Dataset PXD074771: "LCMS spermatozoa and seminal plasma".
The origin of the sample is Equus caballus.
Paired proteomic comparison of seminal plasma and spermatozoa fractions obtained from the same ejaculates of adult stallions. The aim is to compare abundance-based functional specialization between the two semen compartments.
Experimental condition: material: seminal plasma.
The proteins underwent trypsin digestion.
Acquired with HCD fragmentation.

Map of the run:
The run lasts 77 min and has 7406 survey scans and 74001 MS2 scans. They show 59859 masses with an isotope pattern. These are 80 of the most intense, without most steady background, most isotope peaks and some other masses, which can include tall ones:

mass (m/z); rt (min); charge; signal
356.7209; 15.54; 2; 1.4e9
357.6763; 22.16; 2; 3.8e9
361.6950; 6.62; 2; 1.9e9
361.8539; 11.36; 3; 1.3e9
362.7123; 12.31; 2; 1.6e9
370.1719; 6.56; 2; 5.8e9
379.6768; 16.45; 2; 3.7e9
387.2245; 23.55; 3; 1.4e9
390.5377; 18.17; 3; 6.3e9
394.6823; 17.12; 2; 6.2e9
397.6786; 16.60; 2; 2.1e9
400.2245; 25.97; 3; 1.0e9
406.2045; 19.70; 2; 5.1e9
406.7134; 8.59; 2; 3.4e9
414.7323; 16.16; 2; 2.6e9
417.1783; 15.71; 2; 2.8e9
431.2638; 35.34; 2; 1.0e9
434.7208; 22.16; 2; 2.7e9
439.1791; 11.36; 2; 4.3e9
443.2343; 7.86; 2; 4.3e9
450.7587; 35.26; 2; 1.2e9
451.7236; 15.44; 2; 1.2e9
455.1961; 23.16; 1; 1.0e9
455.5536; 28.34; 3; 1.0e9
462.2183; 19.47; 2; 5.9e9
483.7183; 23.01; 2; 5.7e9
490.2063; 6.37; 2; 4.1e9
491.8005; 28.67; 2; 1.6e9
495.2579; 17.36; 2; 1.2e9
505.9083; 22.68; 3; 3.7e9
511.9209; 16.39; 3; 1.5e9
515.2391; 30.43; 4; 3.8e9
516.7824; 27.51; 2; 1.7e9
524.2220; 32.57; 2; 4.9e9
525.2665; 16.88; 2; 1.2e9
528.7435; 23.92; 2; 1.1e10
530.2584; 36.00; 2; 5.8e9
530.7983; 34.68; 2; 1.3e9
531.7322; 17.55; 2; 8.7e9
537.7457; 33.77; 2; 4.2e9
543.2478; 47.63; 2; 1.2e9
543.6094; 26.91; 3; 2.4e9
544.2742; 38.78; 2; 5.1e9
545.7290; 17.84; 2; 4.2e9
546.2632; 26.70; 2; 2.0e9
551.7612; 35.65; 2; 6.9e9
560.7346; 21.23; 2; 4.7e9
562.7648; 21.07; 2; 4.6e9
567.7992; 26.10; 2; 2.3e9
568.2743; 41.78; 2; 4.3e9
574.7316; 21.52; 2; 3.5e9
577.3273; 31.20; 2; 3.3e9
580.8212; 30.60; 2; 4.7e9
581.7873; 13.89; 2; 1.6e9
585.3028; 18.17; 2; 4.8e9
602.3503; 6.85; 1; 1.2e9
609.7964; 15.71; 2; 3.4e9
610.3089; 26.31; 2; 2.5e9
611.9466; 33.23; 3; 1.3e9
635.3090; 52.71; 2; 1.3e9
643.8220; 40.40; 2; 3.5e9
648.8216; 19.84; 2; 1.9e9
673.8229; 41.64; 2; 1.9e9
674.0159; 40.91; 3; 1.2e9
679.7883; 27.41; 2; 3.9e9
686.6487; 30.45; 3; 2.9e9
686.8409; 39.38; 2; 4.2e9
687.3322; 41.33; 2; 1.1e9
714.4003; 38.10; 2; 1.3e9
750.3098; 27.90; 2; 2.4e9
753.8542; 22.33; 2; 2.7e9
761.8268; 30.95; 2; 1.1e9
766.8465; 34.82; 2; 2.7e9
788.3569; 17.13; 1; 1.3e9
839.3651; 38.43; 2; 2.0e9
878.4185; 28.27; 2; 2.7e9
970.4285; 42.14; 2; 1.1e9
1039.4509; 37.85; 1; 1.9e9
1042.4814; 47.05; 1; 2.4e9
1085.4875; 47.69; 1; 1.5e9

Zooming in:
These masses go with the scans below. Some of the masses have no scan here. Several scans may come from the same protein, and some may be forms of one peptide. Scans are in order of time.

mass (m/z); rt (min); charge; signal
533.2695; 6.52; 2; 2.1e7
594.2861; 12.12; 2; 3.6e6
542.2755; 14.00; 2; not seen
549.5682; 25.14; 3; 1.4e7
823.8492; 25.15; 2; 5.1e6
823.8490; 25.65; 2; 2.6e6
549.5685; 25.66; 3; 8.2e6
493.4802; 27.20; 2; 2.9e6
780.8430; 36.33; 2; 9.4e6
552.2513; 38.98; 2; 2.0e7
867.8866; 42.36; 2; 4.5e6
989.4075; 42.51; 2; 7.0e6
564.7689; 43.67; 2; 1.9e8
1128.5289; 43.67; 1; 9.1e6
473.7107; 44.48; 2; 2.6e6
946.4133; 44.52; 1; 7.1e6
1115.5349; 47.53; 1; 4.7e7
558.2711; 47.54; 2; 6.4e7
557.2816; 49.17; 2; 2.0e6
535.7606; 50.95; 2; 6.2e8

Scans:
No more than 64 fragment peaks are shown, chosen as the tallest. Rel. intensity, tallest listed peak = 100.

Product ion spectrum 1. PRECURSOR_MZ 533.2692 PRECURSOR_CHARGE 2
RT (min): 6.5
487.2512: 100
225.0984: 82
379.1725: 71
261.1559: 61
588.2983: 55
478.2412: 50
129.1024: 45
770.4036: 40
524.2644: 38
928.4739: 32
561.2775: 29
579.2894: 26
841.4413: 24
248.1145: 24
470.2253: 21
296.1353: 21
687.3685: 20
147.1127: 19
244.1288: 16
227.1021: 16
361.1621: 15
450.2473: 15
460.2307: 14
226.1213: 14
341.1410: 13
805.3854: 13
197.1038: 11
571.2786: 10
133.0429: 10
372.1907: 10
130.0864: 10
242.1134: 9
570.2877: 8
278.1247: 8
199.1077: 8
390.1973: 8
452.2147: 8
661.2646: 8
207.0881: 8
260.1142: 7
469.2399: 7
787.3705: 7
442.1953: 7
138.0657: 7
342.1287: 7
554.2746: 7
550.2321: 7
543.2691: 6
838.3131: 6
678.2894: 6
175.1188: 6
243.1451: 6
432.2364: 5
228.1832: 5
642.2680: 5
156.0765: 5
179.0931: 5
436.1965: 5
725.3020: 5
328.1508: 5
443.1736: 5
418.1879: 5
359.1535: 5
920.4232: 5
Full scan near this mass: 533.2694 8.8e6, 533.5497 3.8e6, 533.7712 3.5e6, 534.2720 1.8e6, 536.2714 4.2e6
Peptide call: HSAT[Dehydrated]VTPENK
Assignment confidence: fairly confident, 90%
From: Seminal plasma protein HSP-1 (P81121)
Labelled peaks: [(147.11, "y1"), (261.16, "y2"), (390.20, "y3"), (487.25, "y4"), (588.30, "y5"), (687.37, "y6"), (770.40, "y7"), (841.44, "y8"), (928.47, "y9"), (225.10, "b2"), (296.14, "b3"), (379.17, "b4"), (478.24, "b5"), (579.29, "b6"), (805.39, "b8"), (129.10, "y1-H2O"), (130.09, "y1-NH3"), (243.15, "y2-H2O"), (244.13, "y2-NH3"), (372.19, "y3-H2O"), (469.24, "y4-H2O"), (470.23, "y4-NH3"), (570.29, "y5-H2O"), (207.09, "b2-H2O"), (278.12, "b3-H2O"), (361.16, "b4-H2O"), (460.23, "b5-H2O"), (561.28, "b6-H2O"), (787.37, "b8-H2O"), (197.10, "a2"), (450.25, "a5"), (524.26, "precursor-H2O 2+"), (199.11, "int(TP)"), (227.10, "int(PE)"), (242.11, "int(SAT[Dehydrated])"), (328.15, "int(TPE)"), (442.20, "int(TPEN)")]

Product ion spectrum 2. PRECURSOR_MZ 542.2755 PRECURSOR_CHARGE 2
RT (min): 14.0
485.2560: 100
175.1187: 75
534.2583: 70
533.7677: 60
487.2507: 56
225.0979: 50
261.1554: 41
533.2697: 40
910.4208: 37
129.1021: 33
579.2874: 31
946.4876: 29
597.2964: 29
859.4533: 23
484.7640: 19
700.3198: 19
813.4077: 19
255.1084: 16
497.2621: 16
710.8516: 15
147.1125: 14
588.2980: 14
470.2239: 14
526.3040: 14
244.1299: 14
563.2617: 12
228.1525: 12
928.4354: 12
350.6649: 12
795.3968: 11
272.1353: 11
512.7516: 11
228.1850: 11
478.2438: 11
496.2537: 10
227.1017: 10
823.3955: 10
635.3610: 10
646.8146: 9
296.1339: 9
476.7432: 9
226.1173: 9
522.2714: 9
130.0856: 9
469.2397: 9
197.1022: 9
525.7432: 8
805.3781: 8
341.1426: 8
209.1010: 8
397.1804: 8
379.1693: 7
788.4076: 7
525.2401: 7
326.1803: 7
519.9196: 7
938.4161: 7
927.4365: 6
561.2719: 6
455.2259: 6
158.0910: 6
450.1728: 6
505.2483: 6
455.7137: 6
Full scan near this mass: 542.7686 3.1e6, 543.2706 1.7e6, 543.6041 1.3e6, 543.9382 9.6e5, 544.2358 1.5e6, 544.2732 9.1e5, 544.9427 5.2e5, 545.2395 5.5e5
Relative to scan 1, this peptide measures about 18.01 Da heavier. The peaks in common include that scan's b2, b3, y1, y2, y4 and y5. Shifted by that mass: scan 1's b4 to 397.18, b5 to 496.25, b6 to 597.30, b8 to 823.40, y7 to 788.41.
Peptide call: HSATVTPENK
Assignment confidence: confident, 99%
From: Seminal plasma protein HSP-1 (P81121)
Labelled peaks: [(147.11, "y1"), (261.16, "y2"), (487.25, "y4"), (588.30, "y5"), (788.41, "y7"), (859.45, "y8"), (946.49, "y9"), (225.10, "b2"), (296.13, "b3"), (397.18, "b4"), (496.25, "b5"), (597.30, "b6"), (823.40, "b8"), (129.10, "y1-H2O"), (130.09, "y1-NH3"), (244.13, "y2-NH3"), (469.24, "y4-H2O"), (470.22, "y4-NH3"), (379.17, "b4-H2O"), (478.24, "b5-H2O"), (579.29, "b6-H2O"), (805.38, "b8-H2O"), (197.10, "a2"), (795.40, "a8"), (533.27, "precursor-H2O 2+"), (533.77, "precursor-NH3 2+"), (227.10, "int(PE)"), (341.14, "int(PEN)")]

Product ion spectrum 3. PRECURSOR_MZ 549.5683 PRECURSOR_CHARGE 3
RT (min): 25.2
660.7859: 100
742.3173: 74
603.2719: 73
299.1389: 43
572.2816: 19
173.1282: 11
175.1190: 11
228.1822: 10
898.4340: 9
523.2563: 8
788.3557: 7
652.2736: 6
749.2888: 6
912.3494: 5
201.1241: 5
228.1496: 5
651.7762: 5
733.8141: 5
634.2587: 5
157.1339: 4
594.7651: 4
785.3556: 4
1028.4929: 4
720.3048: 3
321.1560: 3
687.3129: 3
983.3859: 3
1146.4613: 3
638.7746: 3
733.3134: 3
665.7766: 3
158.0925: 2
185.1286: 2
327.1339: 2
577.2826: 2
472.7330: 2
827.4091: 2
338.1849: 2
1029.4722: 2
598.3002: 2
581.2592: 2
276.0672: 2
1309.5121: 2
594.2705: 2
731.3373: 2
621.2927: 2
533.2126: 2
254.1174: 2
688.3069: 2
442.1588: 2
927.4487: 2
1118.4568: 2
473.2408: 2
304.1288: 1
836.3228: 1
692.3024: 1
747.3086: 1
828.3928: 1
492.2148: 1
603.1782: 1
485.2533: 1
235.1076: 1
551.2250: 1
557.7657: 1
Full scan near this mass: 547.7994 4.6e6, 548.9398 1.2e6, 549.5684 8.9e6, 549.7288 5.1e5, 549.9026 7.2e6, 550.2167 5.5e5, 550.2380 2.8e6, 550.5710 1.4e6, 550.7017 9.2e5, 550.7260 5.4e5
Peptide call: YYDC[Carbamidomethyl]TRTDSFYR
Assignment confidence: confident, 99%
From: Seminal plasma protein HSP-1 (P81121)
Labelled peaks: [(175.12, "y1"), (338.18, "y2"), (485.25, "y3"), (572.28, "y4"), (687.31, "y5"), (788.36, "y6"), (472.73, "y7 2+"), (523.26, "y8 2+"), (603.27, "y9 2+"), (660.79, "y10 2+"), (742.32, "y11 2+"), (327.13, "b2"), (442.16, "b3"), (1309.51, "b10"), (158.09, "y1-NH3"), (321.16, "y2-NH3"), (594.27, "y9-H2O 2+"), (594.77, "y9-NH3 2+"), (651.78, "y10-H2O 2+"), (652.27, "y10-NH3 2+"), (733.31, "y11-H2O 2+"), (299.14, "a2"), (235.11, "int(SF)"), (276.07, "int(DC[Carbamidomethyl])"), (533.21, "int(DC[Carbamidomethyl]TR)"), (733.81, "y11-H2O 2+ isotope")]

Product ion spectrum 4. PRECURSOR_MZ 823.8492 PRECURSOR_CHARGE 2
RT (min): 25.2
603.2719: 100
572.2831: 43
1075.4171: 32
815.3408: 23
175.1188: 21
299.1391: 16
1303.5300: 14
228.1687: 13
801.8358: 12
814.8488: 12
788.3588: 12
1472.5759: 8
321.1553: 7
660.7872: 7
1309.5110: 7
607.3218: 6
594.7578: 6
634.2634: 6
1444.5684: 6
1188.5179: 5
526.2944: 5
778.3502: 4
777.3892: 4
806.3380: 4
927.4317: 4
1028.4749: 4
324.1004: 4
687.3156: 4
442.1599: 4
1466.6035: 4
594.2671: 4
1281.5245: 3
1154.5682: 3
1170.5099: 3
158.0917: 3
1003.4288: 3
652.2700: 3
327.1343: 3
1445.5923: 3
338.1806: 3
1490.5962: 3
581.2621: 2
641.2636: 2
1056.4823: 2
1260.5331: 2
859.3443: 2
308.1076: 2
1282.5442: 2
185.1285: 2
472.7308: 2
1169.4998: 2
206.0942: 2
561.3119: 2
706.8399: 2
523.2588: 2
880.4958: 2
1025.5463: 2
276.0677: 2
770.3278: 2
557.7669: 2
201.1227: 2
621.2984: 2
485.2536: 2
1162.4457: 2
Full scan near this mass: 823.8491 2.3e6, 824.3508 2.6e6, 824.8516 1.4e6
The same neutral mass as scan 3, at another charge and at about the same time. Shared peaks include scan 3's y3, y4, y5, y6, y7 2+, y8 2+, y9 2+ and y10 2+.
Peptide call: YYDC[Carbamidomethyl]TRTDSFYR
Assignment confidence: confident, 99%
From: Seminal plasma protein HSP-1 (P81121)
Labelled peaks: [(175.12, "y1"), (338.18, "y2"), (485.25, "y3"), (572.28, "y4"), (687.32, "y5"), (788.36, "y6"), (472.73, "y7 2+"), (523.26, "y8 2+"), (603.27, "y9 2+"), (660.79, "y10 2+"), (327.13, "b2"), (442.16, "b3"), (859.34, "b6"), (1075.42, "b8"), (1162.45, "b9"), (1309.51, "b10"), (1472.58, "b11"), (158.09, "y1-NH3"), (321.16, "y2-NH3"), (927.43, "y7-NH3"), (1028.47, "y8-NH3"), (1188.52, "y9-NH3"), (594.27, "y9-H2O 2+"), (594.76, "y9-NH3 2+"), (1303.53, "y10-NH3"), (652.27, "y10-NH3 2+"), (1466.60, "y11-NH3"), (299.14, "a2"), (1281.52, "a10"), (814.85, "precursor-H2O 2+"), (815.34, "precursor-NH3 2+"), (276.07, "int(DC[Carbamidomethyl])")]

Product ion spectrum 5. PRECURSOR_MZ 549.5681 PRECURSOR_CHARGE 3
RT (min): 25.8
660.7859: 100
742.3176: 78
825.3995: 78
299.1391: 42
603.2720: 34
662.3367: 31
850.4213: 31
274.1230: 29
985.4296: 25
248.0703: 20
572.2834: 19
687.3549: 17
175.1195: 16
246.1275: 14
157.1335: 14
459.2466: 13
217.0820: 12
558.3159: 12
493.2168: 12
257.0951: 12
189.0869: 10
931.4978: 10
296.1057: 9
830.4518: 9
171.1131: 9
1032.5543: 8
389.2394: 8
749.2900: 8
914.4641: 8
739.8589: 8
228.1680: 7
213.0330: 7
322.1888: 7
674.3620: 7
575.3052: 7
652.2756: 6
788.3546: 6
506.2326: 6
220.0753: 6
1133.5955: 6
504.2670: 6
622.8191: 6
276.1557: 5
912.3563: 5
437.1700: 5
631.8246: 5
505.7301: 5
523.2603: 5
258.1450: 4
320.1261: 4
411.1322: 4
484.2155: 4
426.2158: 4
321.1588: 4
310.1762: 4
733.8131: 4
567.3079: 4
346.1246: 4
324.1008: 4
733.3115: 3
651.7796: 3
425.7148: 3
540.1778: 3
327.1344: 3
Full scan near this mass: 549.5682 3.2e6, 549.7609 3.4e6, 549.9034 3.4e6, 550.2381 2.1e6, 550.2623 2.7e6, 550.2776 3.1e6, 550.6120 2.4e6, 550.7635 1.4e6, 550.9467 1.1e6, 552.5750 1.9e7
The same precursor as scan 3. Recurring here: that scan's b2, y1, y4, y6, y8 2+, y9 2+, y10 2+ and y11 2+.
Peptide call: YYDC[Carbamidomethyl]TRTDSFYR
Assignment confidence: confident, 99%
From: Seminal plasma protein HSP-1 (P81121)
Labelled peaks: [(175.12, "y1"), (572.28, "y4"), (788.35, "y6"), (523.26, "y8 2+"), (603.27, "y9 2+"), (660.79, "y10 2+"), (742.32, "y11 2+"), (327.13, "b2"), (321.16, "y2-NH3"), (651.78, "y10-H2O 2+"), (652.28, "y10-NH3 2+"), (733.31, "y11-H2O 2+"), (299.14, "a2"), (540.18, "int(YDC[Carbamidomethyl]T)"), (733.81, "y11-H2O 2+ isotope")]
Probably mixed in: LC[Carbamidomethyl]YSADLEK [z=2] - b2 274.12, y2 276.16, y3 389.24, y4 504.27, y5 575.31, y6 662.34, y7 825.40, y8 985.43

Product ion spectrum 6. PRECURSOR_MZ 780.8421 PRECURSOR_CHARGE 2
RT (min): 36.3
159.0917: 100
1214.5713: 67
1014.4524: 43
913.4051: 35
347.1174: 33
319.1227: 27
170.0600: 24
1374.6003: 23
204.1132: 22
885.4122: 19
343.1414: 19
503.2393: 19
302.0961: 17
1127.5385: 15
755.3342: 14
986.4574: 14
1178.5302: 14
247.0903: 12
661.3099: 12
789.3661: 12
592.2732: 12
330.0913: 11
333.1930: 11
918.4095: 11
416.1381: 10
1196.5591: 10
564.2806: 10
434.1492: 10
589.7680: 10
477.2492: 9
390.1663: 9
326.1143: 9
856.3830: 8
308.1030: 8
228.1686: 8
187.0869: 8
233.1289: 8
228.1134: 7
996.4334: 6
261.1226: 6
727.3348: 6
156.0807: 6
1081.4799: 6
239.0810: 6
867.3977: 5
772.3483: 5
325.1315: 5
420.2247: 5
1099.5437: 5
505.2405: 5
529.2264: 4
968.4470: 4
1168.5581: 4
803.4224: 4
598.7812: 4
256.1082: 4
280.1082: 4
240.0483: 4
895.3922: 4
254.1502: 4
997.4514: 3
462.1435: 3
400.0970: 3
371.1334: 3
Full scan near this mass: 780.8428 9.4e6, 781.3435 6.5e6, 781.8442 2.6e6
Peptide call: WC[Carbamidomethyl]SLTGTYS[Formyl]GSWK
Assignment confidence: leaning, 70%
Alternatives: WC[Carbamidomethyl]SLTGT[Formyl]YSGSWK [doubtful, 10%]; WC[Carbamidomethyl]SLTGTYSGS[Formyl]WK [doubtful, 5%]
From: Seminal plasma protein HSP-1 (P81121)
Labelled peaks, taking the likeliest candidate: [(333.19, "y2"), (420.22, "y3"), (477.25, "y4"), (592.27, "y5"), (755.33, "y6"), (856.38, "y7"), (913.41, "y8"), (1014.45, "y9"), (1127.54, "y10"), (1214.57, "y11"), (1374.60, "y12"), (347.12, "b2"), (434.15, "b3"), (895.39, "y8-H2O"), (1196.56, "y11-H2O"), (598.78, "y11-H2O 2+"), (416.14, "b3-H2O"), (529.23, "b4-H2O"), (319.12, "a2"), (159.09, "immonium W")]

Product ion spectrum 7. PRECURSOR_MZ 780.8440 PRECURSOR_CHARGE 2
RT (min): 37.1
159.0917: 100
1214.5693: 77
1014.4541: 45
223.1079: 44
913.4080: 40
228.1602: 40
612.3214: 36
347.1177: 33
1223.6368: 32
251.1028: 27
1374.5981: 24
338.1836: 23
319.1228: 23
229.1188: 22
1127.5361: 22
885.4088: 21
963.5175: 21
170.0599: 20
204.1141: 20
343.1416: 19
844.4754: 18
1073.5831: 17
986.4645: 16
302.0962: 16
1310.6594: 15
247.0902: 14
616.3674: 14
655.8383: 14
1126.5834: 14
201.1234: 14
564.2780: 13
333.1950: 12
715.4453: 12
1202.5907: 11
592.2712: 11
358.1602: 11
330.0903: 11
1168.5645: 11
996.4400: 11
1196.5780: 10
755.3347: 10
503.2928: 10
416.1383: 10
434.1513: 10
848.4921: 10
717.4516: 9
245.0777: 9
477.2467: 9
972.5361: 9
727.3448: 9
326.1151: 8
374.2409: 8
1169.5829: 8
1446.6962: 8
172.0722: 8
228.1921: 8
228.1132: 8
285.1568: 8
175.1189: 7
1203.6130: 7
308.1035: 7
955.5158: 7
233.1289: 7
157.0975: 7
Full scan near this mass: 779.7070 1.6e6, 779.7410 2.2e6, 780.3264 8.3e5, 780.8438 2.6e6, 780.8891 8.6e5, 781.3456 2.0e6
Peptide call: WC[Carbamidomethyl]SLTGT[Formyl]YSGSWK
Assignment confidence: tentative, 50%
Alternatives: WC[Carbamidomethyl]SLTGTYS[Formyl]GSWK [doubtful, 25%]; WC[Carbamidomethyl]SLT[Formyl]GTYSGSWK [doubtful, 15%]
From: Seminal plasma protein HSP-1 (P81121)
Labelled peaks, taking the likeliest candidate: [(333.20, "y2"), (477.25, "y4"), (564.28, "y5"), (727.34, "y6"), (913.41, "y8"), (1014.45, "y9"), (1127.54, "y10"), (1214.57, "y11"), (1374.60, "y12"), (347.12, "b2"), (434.15, "b3"), (996.44, "y9-H2O"), (416.14, "b3-H2O"), (319.12, "a2"), (159.09, "immonium W")]

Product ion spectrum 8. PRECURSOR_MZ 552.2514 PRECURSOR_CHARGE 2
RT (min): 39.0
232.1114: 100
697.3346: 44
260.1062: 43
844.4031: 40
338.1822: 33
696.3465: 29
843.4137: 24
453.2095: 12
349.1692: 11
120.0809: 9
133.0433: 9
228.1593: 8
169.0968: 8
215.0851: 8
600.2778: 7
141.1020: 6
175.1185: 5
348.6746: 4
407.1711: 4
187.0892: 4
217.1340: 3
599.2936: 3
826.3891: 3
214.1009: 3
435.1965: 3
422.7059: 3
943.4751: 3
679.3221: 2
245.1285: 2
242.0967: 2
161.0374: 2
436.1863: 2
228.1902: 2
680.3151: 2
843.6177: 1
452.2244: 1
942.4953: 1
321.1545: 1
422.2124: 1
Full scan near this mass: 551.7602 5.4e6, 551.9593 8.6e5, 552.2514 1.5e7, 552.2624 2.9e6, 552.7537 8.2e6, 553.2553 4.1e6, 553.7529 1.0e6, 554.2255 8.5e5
Peptide call: C[Carbamidomethyl]VFPFN[Deamidated]YR
Assignment confidence: confident, 98%
From: Seminal plasma protein HSP-1 (P81121)
Labelled peaks: [(175.12, "y1"), (338.18, "y2"), (453.21, "y3"), (600.28, "y4"), (697.33, "y5"), (349.17, "y5 2+"), (844.40, "y6"), (422.71, "y6 2+"), (943.48, "y7"), (260.11, "b2"), (407.17, "b3"), (321.15, "y2-NH3"), (435.20, "y3-H2O"), (436.19, "y3-NH3"), (680.32, "y5-NH3"), (242.10, "b2-H2O"), (133.04, "a1"), (232.11, "a2"), (217.13, "int(FP-CO)"), (245.13, "int(FP)"), (120.08, "immonium F")]

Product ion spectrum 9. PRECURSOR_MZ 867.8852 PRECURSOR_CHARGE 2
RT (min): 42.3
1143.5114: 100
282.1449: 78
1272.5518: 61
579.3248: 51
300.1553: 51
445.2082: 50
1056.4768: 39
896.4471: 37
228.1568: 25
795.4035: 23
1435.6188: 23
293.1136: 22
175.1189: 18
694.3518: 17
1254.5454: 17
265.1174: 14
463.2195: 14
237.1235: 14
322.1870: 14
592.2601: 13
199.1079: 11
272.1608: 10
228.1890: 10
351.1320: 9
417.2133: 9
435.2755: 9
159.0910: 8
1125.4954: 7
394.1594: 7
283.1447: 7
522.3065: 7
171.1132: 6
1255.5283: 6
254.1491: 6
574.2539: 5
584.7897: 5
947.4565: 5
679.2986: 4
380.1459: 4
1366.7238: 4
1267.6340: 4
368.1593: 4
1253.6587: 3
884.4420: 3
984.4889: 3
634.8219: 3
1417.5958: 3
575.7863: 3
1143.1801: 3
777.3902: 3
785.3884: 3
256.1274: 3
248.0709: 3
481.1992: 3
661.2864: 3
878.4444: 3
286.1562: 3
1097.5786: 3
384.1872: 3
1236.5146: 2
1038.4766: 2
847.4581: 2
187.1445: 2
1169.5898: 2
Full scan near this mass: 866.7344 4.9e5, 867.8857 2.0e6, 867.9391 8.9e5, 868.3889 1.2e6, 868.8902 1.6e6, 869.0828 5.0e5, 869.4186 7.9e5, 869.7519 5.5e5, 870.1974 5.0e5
Peptide call: [Formyl]-GLTYESC[Carbamidomethyl]TTDGSLFR
Assignment confidence: fairly confident, 85%
From: a variant or close relative of Seminal plasma protein HSP-1 (P81121)
Labelled peaks: [(175.12, "y1"), (322.19, "y2"), (435.28, "y3"), (522.31, "y4"), (579.32, "y5"), (694.35, "y6"), (795.40, "y7"), (896.45, "y8"), (1056.48, "y9"), (1143.51, "y10"), (1272.55, "y11"), (1435.62, "y12"), (199.11, "b2"), (300.16, "b3"), (463.22, "b4"), (592.26, "b5"), (679.30, "b6"), (777.39, "y7-H2O"), (878.44, "y8-H2O"), (1038.48, "y9-H2O"), (1125.50, "y10-H2O"), (1254.55, "y11-H2O"), (1255.53, "y11-NH3"), (1417.60, "y12-H2O"), (282.14, "b3-H2O"), (445.21, "b4-H2O"), (574.25, "b5-H2O"), (661.29, "b6-H2O"), (171.11, "a2"), (272.16, "a3"), (237.12, "int(TY-CO)"), (248.07, "int(SC[Carbamidomethyl])"), (265.12, "int(TY)"), (293.11, "int(YE)"), (380.15, "int(YES)"), (394.16, "int(TYE)")]

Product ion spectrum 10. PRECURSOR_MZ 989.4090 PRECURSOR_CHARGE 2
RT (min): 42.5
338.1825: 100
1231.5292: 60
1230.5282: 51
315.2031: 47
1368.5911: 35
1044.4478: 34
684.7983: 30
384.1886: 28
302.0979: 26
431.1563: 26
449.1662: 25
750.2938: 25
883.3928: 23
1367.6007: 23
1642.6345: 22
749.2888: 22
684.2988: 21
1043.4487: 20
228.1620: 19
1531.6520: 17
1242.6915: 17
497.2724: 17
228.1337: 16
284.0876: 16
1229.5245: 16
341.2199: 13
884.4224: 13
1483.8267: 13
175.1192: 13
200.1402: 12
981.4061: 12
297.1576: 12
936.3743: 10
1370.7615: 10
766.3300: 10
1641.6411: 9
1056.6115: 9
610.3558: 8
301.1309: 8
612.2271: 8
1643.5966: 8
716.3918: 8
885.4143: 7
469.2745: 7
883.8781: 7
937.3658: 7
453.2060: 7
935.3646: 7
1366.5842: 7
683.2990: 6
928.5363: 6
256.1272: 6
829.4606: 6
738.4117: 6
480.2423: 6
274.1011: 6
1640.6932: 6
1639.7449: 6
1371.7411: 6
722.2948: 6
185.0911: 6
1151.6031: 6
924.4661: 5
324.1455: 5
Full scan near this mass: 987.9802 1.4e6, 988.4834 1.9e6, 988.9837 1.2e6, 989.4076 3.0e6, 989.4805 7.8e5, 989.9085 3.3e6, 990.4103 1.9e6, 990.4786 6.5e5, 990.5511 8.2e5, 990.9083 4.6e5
Peptide call: [Formyl]-ADSFYHWC[Carbamidomethyl]SLTEDYR
Assignment confidence: fairly confident, 85%
From: a variant or close relative of Seminal plasma protein HSP-1 (P81121)
Labelled peaks: [(175.12, "y1"), (338.18, "y2"), (453.21, "y3"), (683.30, "y5"), (1043.45, "y8"), (1229.52, "y9"), (1366.58, "y10"), (302.10, "b3"), (449.17, "b4"), (612.23, "b5"), (749.29, "b6"), (935.36, "b7"), (284.09, "b3-H2O"), (431.16, "b4-H2O"), (274.10, "a3")]

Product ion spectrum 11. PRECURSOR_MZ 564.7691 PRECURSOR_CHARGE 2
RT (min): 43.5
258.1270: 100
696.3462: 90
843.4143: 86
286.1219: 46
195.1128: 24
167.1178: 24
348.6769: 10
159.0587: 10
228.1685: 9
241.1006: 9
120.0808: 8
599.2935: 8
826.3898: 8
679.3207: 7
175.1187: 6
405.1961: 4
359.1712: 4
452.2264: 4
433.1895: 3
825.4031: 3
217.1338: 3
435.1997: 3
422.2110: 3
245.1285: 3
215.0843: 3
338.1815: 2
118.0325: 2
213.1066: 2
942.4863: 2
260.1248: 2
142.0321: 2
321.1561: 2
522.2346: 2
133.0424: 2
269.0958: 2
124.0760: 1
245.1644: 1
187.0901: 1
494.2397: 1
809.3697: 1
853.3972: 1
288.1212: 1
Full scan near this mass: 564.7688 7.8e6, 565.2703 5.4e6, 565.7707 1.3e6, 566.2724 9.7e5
Peptide call: [Delta:H(2)C(2)]-C[Carbamidomethyl]VFPFNYR
Assignment confidence: fairly confident, 90%
From: Seminal plasma protein HSP-1 (P81121)
Labelled peaks: [(175.12, "y1"), (338.18, "y2"), (452.23, "y3"), (599.29, "y4"), (696.35, "y5"), (348.68, "y5 2+"), (843.41, "y6"), (422.21, "y6 2+"), (942.49, "y7"), (286.12, "b2"), (433.19, "b3"), (321.16, "y2-NH3"), (435.20, "y3-NH3"), (679.32, "y5-NH3"), (826.39, "y6-NH3"), (159.06, "a1"), (258.13, "a2"), (405.20, "a3"), (217.13, "int(FP-CO)"), (245.13, "int(FP)"), (359.17, "int(PFN)"), (522.23, "int(PFNY)"), (120.08, "immonium F"), (133.04, "immonium C(cam)")]

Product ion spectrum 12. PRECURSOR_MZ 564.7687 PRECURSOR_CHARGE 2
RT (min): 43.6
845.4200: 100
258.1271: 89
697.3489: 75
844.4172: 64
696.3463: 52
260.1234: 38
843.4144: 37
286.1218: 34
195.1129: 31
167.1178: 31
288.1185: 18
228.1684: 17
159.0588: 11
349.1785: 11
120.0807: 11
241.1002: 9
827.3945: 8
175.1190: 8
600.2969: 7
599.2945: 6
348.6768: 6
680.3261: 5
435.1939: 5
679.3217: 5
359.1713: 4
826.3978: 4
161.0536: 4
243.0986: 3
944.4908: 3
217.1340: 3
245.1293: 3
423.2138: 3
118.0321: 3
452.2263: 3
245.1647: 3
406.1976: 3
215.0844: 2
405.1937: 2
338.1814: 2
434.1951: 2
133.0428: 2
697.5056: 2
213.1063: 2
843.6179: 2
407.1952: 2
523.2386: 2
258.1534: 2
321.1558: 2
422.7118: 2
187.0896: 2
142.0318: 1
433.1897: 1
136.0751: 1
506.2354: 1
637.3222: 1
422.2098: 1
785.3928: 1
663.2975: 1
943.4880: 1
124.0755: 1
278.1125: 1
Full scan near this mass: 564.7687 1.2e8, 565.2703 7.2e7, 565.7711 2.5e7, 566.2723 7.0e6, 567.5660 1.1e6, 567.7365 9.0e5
Same precursor as scan 11 and at about the same time. Recurring here: that scan's y1, y2, y3, y4, y5, y5 2+, y6 and y6 2+.
Peptide call: [Delta:H(2)C(2)]-C[Carbamidomethyl]VFPFNYR
Assignment confidence: fairly confident, 85%
From: Seminal plasma protein HSP-1 (P81121)
Labelled peaks: [(175.12, "y1"), (338.18, "y2"), (452.23, "y3"), (599.29, "y4"), (696.35, "y5"), (348.68, "y5 2+"), (843.41, "y6"), (422.21, "y6 2+"), (286.12, "b2"), (433.19, "b3"), (321.16, "y2-NH3"), (435.19, "y3-NH3"), (679.32, "y5-NH3"), (159.06, "a1"), (258.13, "a2"), (405.19, "a3"), (359.17, "int(PFN)"), (120.08, "immonium F"), (133.04, "immonium C(cam)"), (136.08, "immonium Y")]

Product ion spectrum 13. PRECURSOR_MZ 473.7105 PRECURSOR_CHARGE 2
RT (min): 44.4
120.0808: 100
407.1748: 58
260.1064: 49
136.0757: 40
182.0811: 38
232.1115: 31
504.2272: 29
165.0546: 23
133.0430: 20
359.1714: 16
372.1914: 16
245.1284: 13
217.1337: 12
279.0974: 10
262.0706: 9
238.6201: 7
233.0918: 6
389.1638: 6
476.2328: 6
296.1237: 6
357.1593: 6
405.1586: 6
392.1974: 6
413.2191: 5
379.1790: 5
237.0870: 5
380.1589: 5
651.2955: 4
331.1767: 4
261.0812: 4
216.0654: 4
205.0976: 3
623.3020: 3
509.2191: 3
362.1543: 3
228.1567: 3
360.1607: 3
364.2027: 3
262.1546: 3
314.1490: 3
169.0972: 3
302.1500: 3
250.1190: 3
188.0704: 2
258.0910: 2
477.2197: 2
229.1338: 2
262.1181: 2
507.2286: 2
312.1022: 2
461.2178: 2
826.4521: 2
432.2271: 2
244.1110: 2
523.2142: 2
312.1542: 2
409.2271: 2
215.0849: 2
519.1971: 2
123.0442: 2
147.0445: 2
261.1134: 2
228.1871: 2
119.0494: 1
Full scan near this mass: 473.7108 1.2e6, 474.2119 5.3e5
Against scan 8, this peptide measures about 157.08 Da lighter. Shared peaks include scan 8's b2 and b3. Shifted by that mass: that scan's y3 to 296.12 (y2 here).
Peptide call: C[Carbamidomethyl]VFPFNY
Assignment confidence: fairly confident, 95%
From: Seminal plasma protein HSP-1 (P81121)
Labelled peaks: [(182.08, "y1"), (296.12, "y2"), (260.11, "b2"), (407.17, "b3"), (504.23, "b4"), (651.30, "b5"), (279.10, "y2-NH3"), (523.21, "y4-NH3"), (389.16, "b3-H2O"), (133.04, "a1"), (232.11, "a2"), (379.18, "a3"), (476.23, "a4"), (623.30, "a5"), (217.13, "int(FP-CO)"), (245.13, "int(FP)"), (262.12, "int(FN)"), (359.17, "int(PFN)"), (392.20, "int(FPF)"), (120.08, "immonium F"), (136.08, "immonium Y")]

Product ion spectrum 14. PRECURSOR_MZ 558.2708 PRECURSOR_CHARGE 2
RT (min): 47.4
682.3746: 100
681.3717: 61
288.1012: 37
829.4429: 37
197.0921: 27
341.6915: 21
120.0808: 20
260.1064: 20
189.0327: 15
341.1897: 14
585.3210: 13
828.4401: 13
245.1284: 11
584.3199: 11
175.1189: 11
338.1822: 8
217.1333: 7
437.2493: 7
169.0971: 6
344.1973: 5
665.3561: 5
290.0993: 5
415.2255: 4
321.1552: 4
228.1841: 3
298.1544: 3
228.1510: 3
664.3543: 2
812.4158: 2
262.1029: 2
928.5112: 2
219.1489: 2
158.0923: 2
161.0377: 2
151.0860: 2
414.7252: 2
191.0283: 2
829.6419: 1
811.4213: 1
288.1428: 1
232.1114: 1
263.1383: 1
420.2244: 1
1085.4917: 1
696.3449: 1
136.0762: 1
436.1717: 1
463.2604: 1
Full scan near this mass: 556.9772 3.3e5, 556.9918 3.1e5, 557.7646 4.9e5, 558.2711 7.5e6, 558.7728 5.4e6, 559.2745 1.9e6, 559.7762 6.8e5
Peptide call: [Formyl]-C[Carbamidomethyl]VFPFVYR
Assignment confidence: fairly confident, 90%
From: a variant or close relative of Seminal plasma protein HSP-1 (P81121)
Labelled peaks: [(175.12, "y1"), (338.18, "y2"), (437.25, "y3"), (584.32, "y4"), (681.37, "y5"), (341.19, "y5 2+"), (828.44, "y6"), (414.73, "y6 2+"), (189.03, "b1"), (288.10, "b2"), (158.09, "y1-NH3"), (321.16, "y2-NH3"), (420.22, "y3-NH3"), (811.42, "y6-NH3"), (161.04, "a1"), (260.11, "a2"), (217.13, "int(FP-CO)"), (245.13, "int(FP)"), (263.14, "int(VY)"), (344.20, "int(VFP)"), (120.08, "immonium F"), (136.08, "immonium Y")]

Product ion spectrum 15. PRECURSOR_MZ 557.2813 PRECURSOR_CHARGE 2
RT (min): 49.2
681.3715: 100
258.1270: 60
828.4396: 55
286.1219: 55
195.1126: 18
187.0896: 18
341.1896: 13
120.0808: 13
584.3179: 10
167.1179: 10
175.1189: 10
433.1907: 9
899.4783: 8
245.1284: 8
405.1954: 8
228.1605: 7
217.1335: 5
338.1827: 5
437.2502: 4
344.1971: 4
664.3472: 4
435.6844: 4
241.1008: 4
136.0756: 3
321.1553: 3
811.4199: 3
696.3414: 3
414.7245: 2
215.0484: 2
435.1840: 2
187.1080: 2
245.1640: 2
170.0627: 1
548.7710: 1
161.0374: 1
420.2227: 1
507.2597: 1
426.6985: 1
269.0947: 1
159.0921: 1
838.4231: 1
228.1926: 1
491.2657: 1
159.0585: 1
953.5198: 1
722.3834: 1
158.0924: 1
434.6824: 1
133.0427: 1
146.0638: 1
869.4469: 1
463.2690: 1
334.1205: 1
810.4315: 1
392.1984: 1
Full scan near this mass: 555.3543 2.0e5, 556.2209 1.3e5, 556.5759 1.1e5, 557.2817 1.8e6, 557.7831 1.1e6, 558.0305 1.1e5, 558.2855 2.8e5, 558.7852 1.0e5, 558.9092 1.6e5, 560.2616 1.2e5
Peptide call: no confident match

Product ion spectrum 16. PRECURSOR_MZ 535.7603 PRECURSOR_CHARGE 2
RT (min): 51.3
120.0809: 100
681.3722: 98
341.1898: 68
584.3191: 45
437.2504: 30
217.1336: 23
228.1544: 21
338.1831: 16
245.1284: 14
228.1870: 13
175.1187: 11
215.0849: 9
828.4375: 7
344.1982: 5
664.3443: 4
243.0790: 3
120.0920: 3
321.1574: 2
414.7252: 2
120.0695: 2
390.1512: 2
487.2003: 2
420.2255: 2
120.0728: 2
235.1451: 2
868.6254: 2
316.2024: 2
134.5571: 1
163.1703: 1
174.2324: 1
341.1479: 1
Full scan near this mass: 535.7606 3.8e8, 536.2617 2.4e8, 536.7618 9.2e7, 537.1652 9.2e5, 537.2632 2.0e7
Compared with scan 14, this peptide measures about 45.02 Da lighter. Recurring here: scan 14's y1, y2, y3, y4, y5, y5 2+, y6 and y6 2+. Shifted by that mass: that scan's b2 to 243.08.
Peptide call: C[Pyro-carbamidomethyl]VFPFVYR
Assignment confidence: leaning, 75%
From: a variant or close relative of Seminal plasma protein HSP-1 (P81121), if the peptide is right
Labelled peaks: [(175.12, "y1"), (338.18, "y2"), (437.25, "y3"), (584.32, "y4"), (681.37, "y5"), (341.19, "y5 2+"), (828.44, "y6"), (414.73, "y6 2+"), (243.08, "b2"), (390.15, "b3"), (487.20, "b4"), (321.16, "y2-NH3"), (420.23, "y3-NH3"), (664.34, "y5-NH3"), (215.08, "a2"), (217.13, "int(FP-CO)"), (245.13, "int(FP)"), (344.20, "int(VFP)"), (120.08, "immonium F")]

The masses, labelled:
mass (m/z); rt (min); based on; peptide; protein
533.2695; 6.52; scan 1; HSAT[Dehydrated]VTPENK; Seminal plasma protein HSP-1 (P81121)
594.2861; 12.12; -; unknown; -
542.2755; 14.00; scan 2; HSATVTPENK; Seminal plasma protein HSP-1 (P81121)
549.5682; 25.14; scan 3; YYDC[Carbamidomethyl]TRTDSFYR; Seminal plasma protein HSP-1 (P81121)
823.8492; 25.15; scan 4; YYDC[Carbamidomethyl]TRTDSFYR; Seminal plasma protein HSP-1 (P81121)
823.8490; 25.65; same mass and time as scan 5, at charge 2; YYDC[Carbamidomethyl]TRTDSFYR; Seminal plasma protein HSP-1 (P81121)
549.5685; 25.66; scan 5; YYDC[Carbamidomethyl]TRTDSFYR; Seminal plasma protein HSP-1 (P81121)
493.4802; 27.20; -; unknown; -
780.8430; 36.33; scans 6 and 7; WC[Carbamidomethyl]SLTGTYS[Formyl]GSWK (site uncertain); Seminal plasma protein HSP-1 (P81121)
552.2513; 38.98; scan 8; C[Carbamidomethyl]VFPFN[Deamidated]YR; Seminal plasma protein HSP-1 (P81121)
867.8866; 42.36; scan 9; [Formyl]-GLTYESC[Carbamidomethyl]TTDGSLFR; a variant or close relative of Seminal plasma protein HSP-1 (P81121)
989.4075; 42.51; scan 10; [Formyl]-ADSFYHWC[Carbamidomethyl]SLTEDYR; a variant or close relative of Seminal plasma protein HSP-1 (P81121)
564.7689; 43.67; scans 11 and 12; [Delta:H(2)C(2)]-C[Carbamidomethyl]VFPFNYR; Seminal plasma protein HSP-1 (P81121)
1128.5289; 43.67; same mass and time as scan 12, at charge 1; [Delta:H(2)C(2)]-C[Carbamidomethyl]VFPFNYR; Seminal plasma protein HSP-1 (P81121)
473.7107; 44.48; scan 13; C[Carbamidomethyl]VFPFNY; Seminal plasma protein HSP-1 (P81121)
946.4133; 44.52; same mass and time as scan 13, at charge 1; C[Carbamidomethyl]VFPFNY; Seminal plasma protein HSP-1 (P81121)
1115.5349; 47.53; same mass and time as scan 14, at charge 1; [Formyl]-C[Carbamidomethyl]VFPFVYR; a variant or close relative of Seminal plasma protein HSP-1 (P81121)
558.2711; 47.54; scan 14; [Formyl]-C[Carbamidomethyl]VFPFVYR; a variant or close relative of Seminal plasma protein HSP-1 (P81121)
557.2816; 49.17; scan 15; unknown; -
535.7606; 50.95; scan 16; C[Pyro-carbamidomethyl]VFPFVYR (uncertain); a variant or close relative of Seminal plasma protein HSP-1 (P81121), if the peptide is right

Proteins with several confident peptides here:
- Scans 1, 2, 3, 4, 5, 6, 7, 8, 9, 10, 11, 12, 13 and 14: 8 peptides of Seminal plasma protein HSP-1 (P81121) or of its close relatives. Scan 16 may belong here too.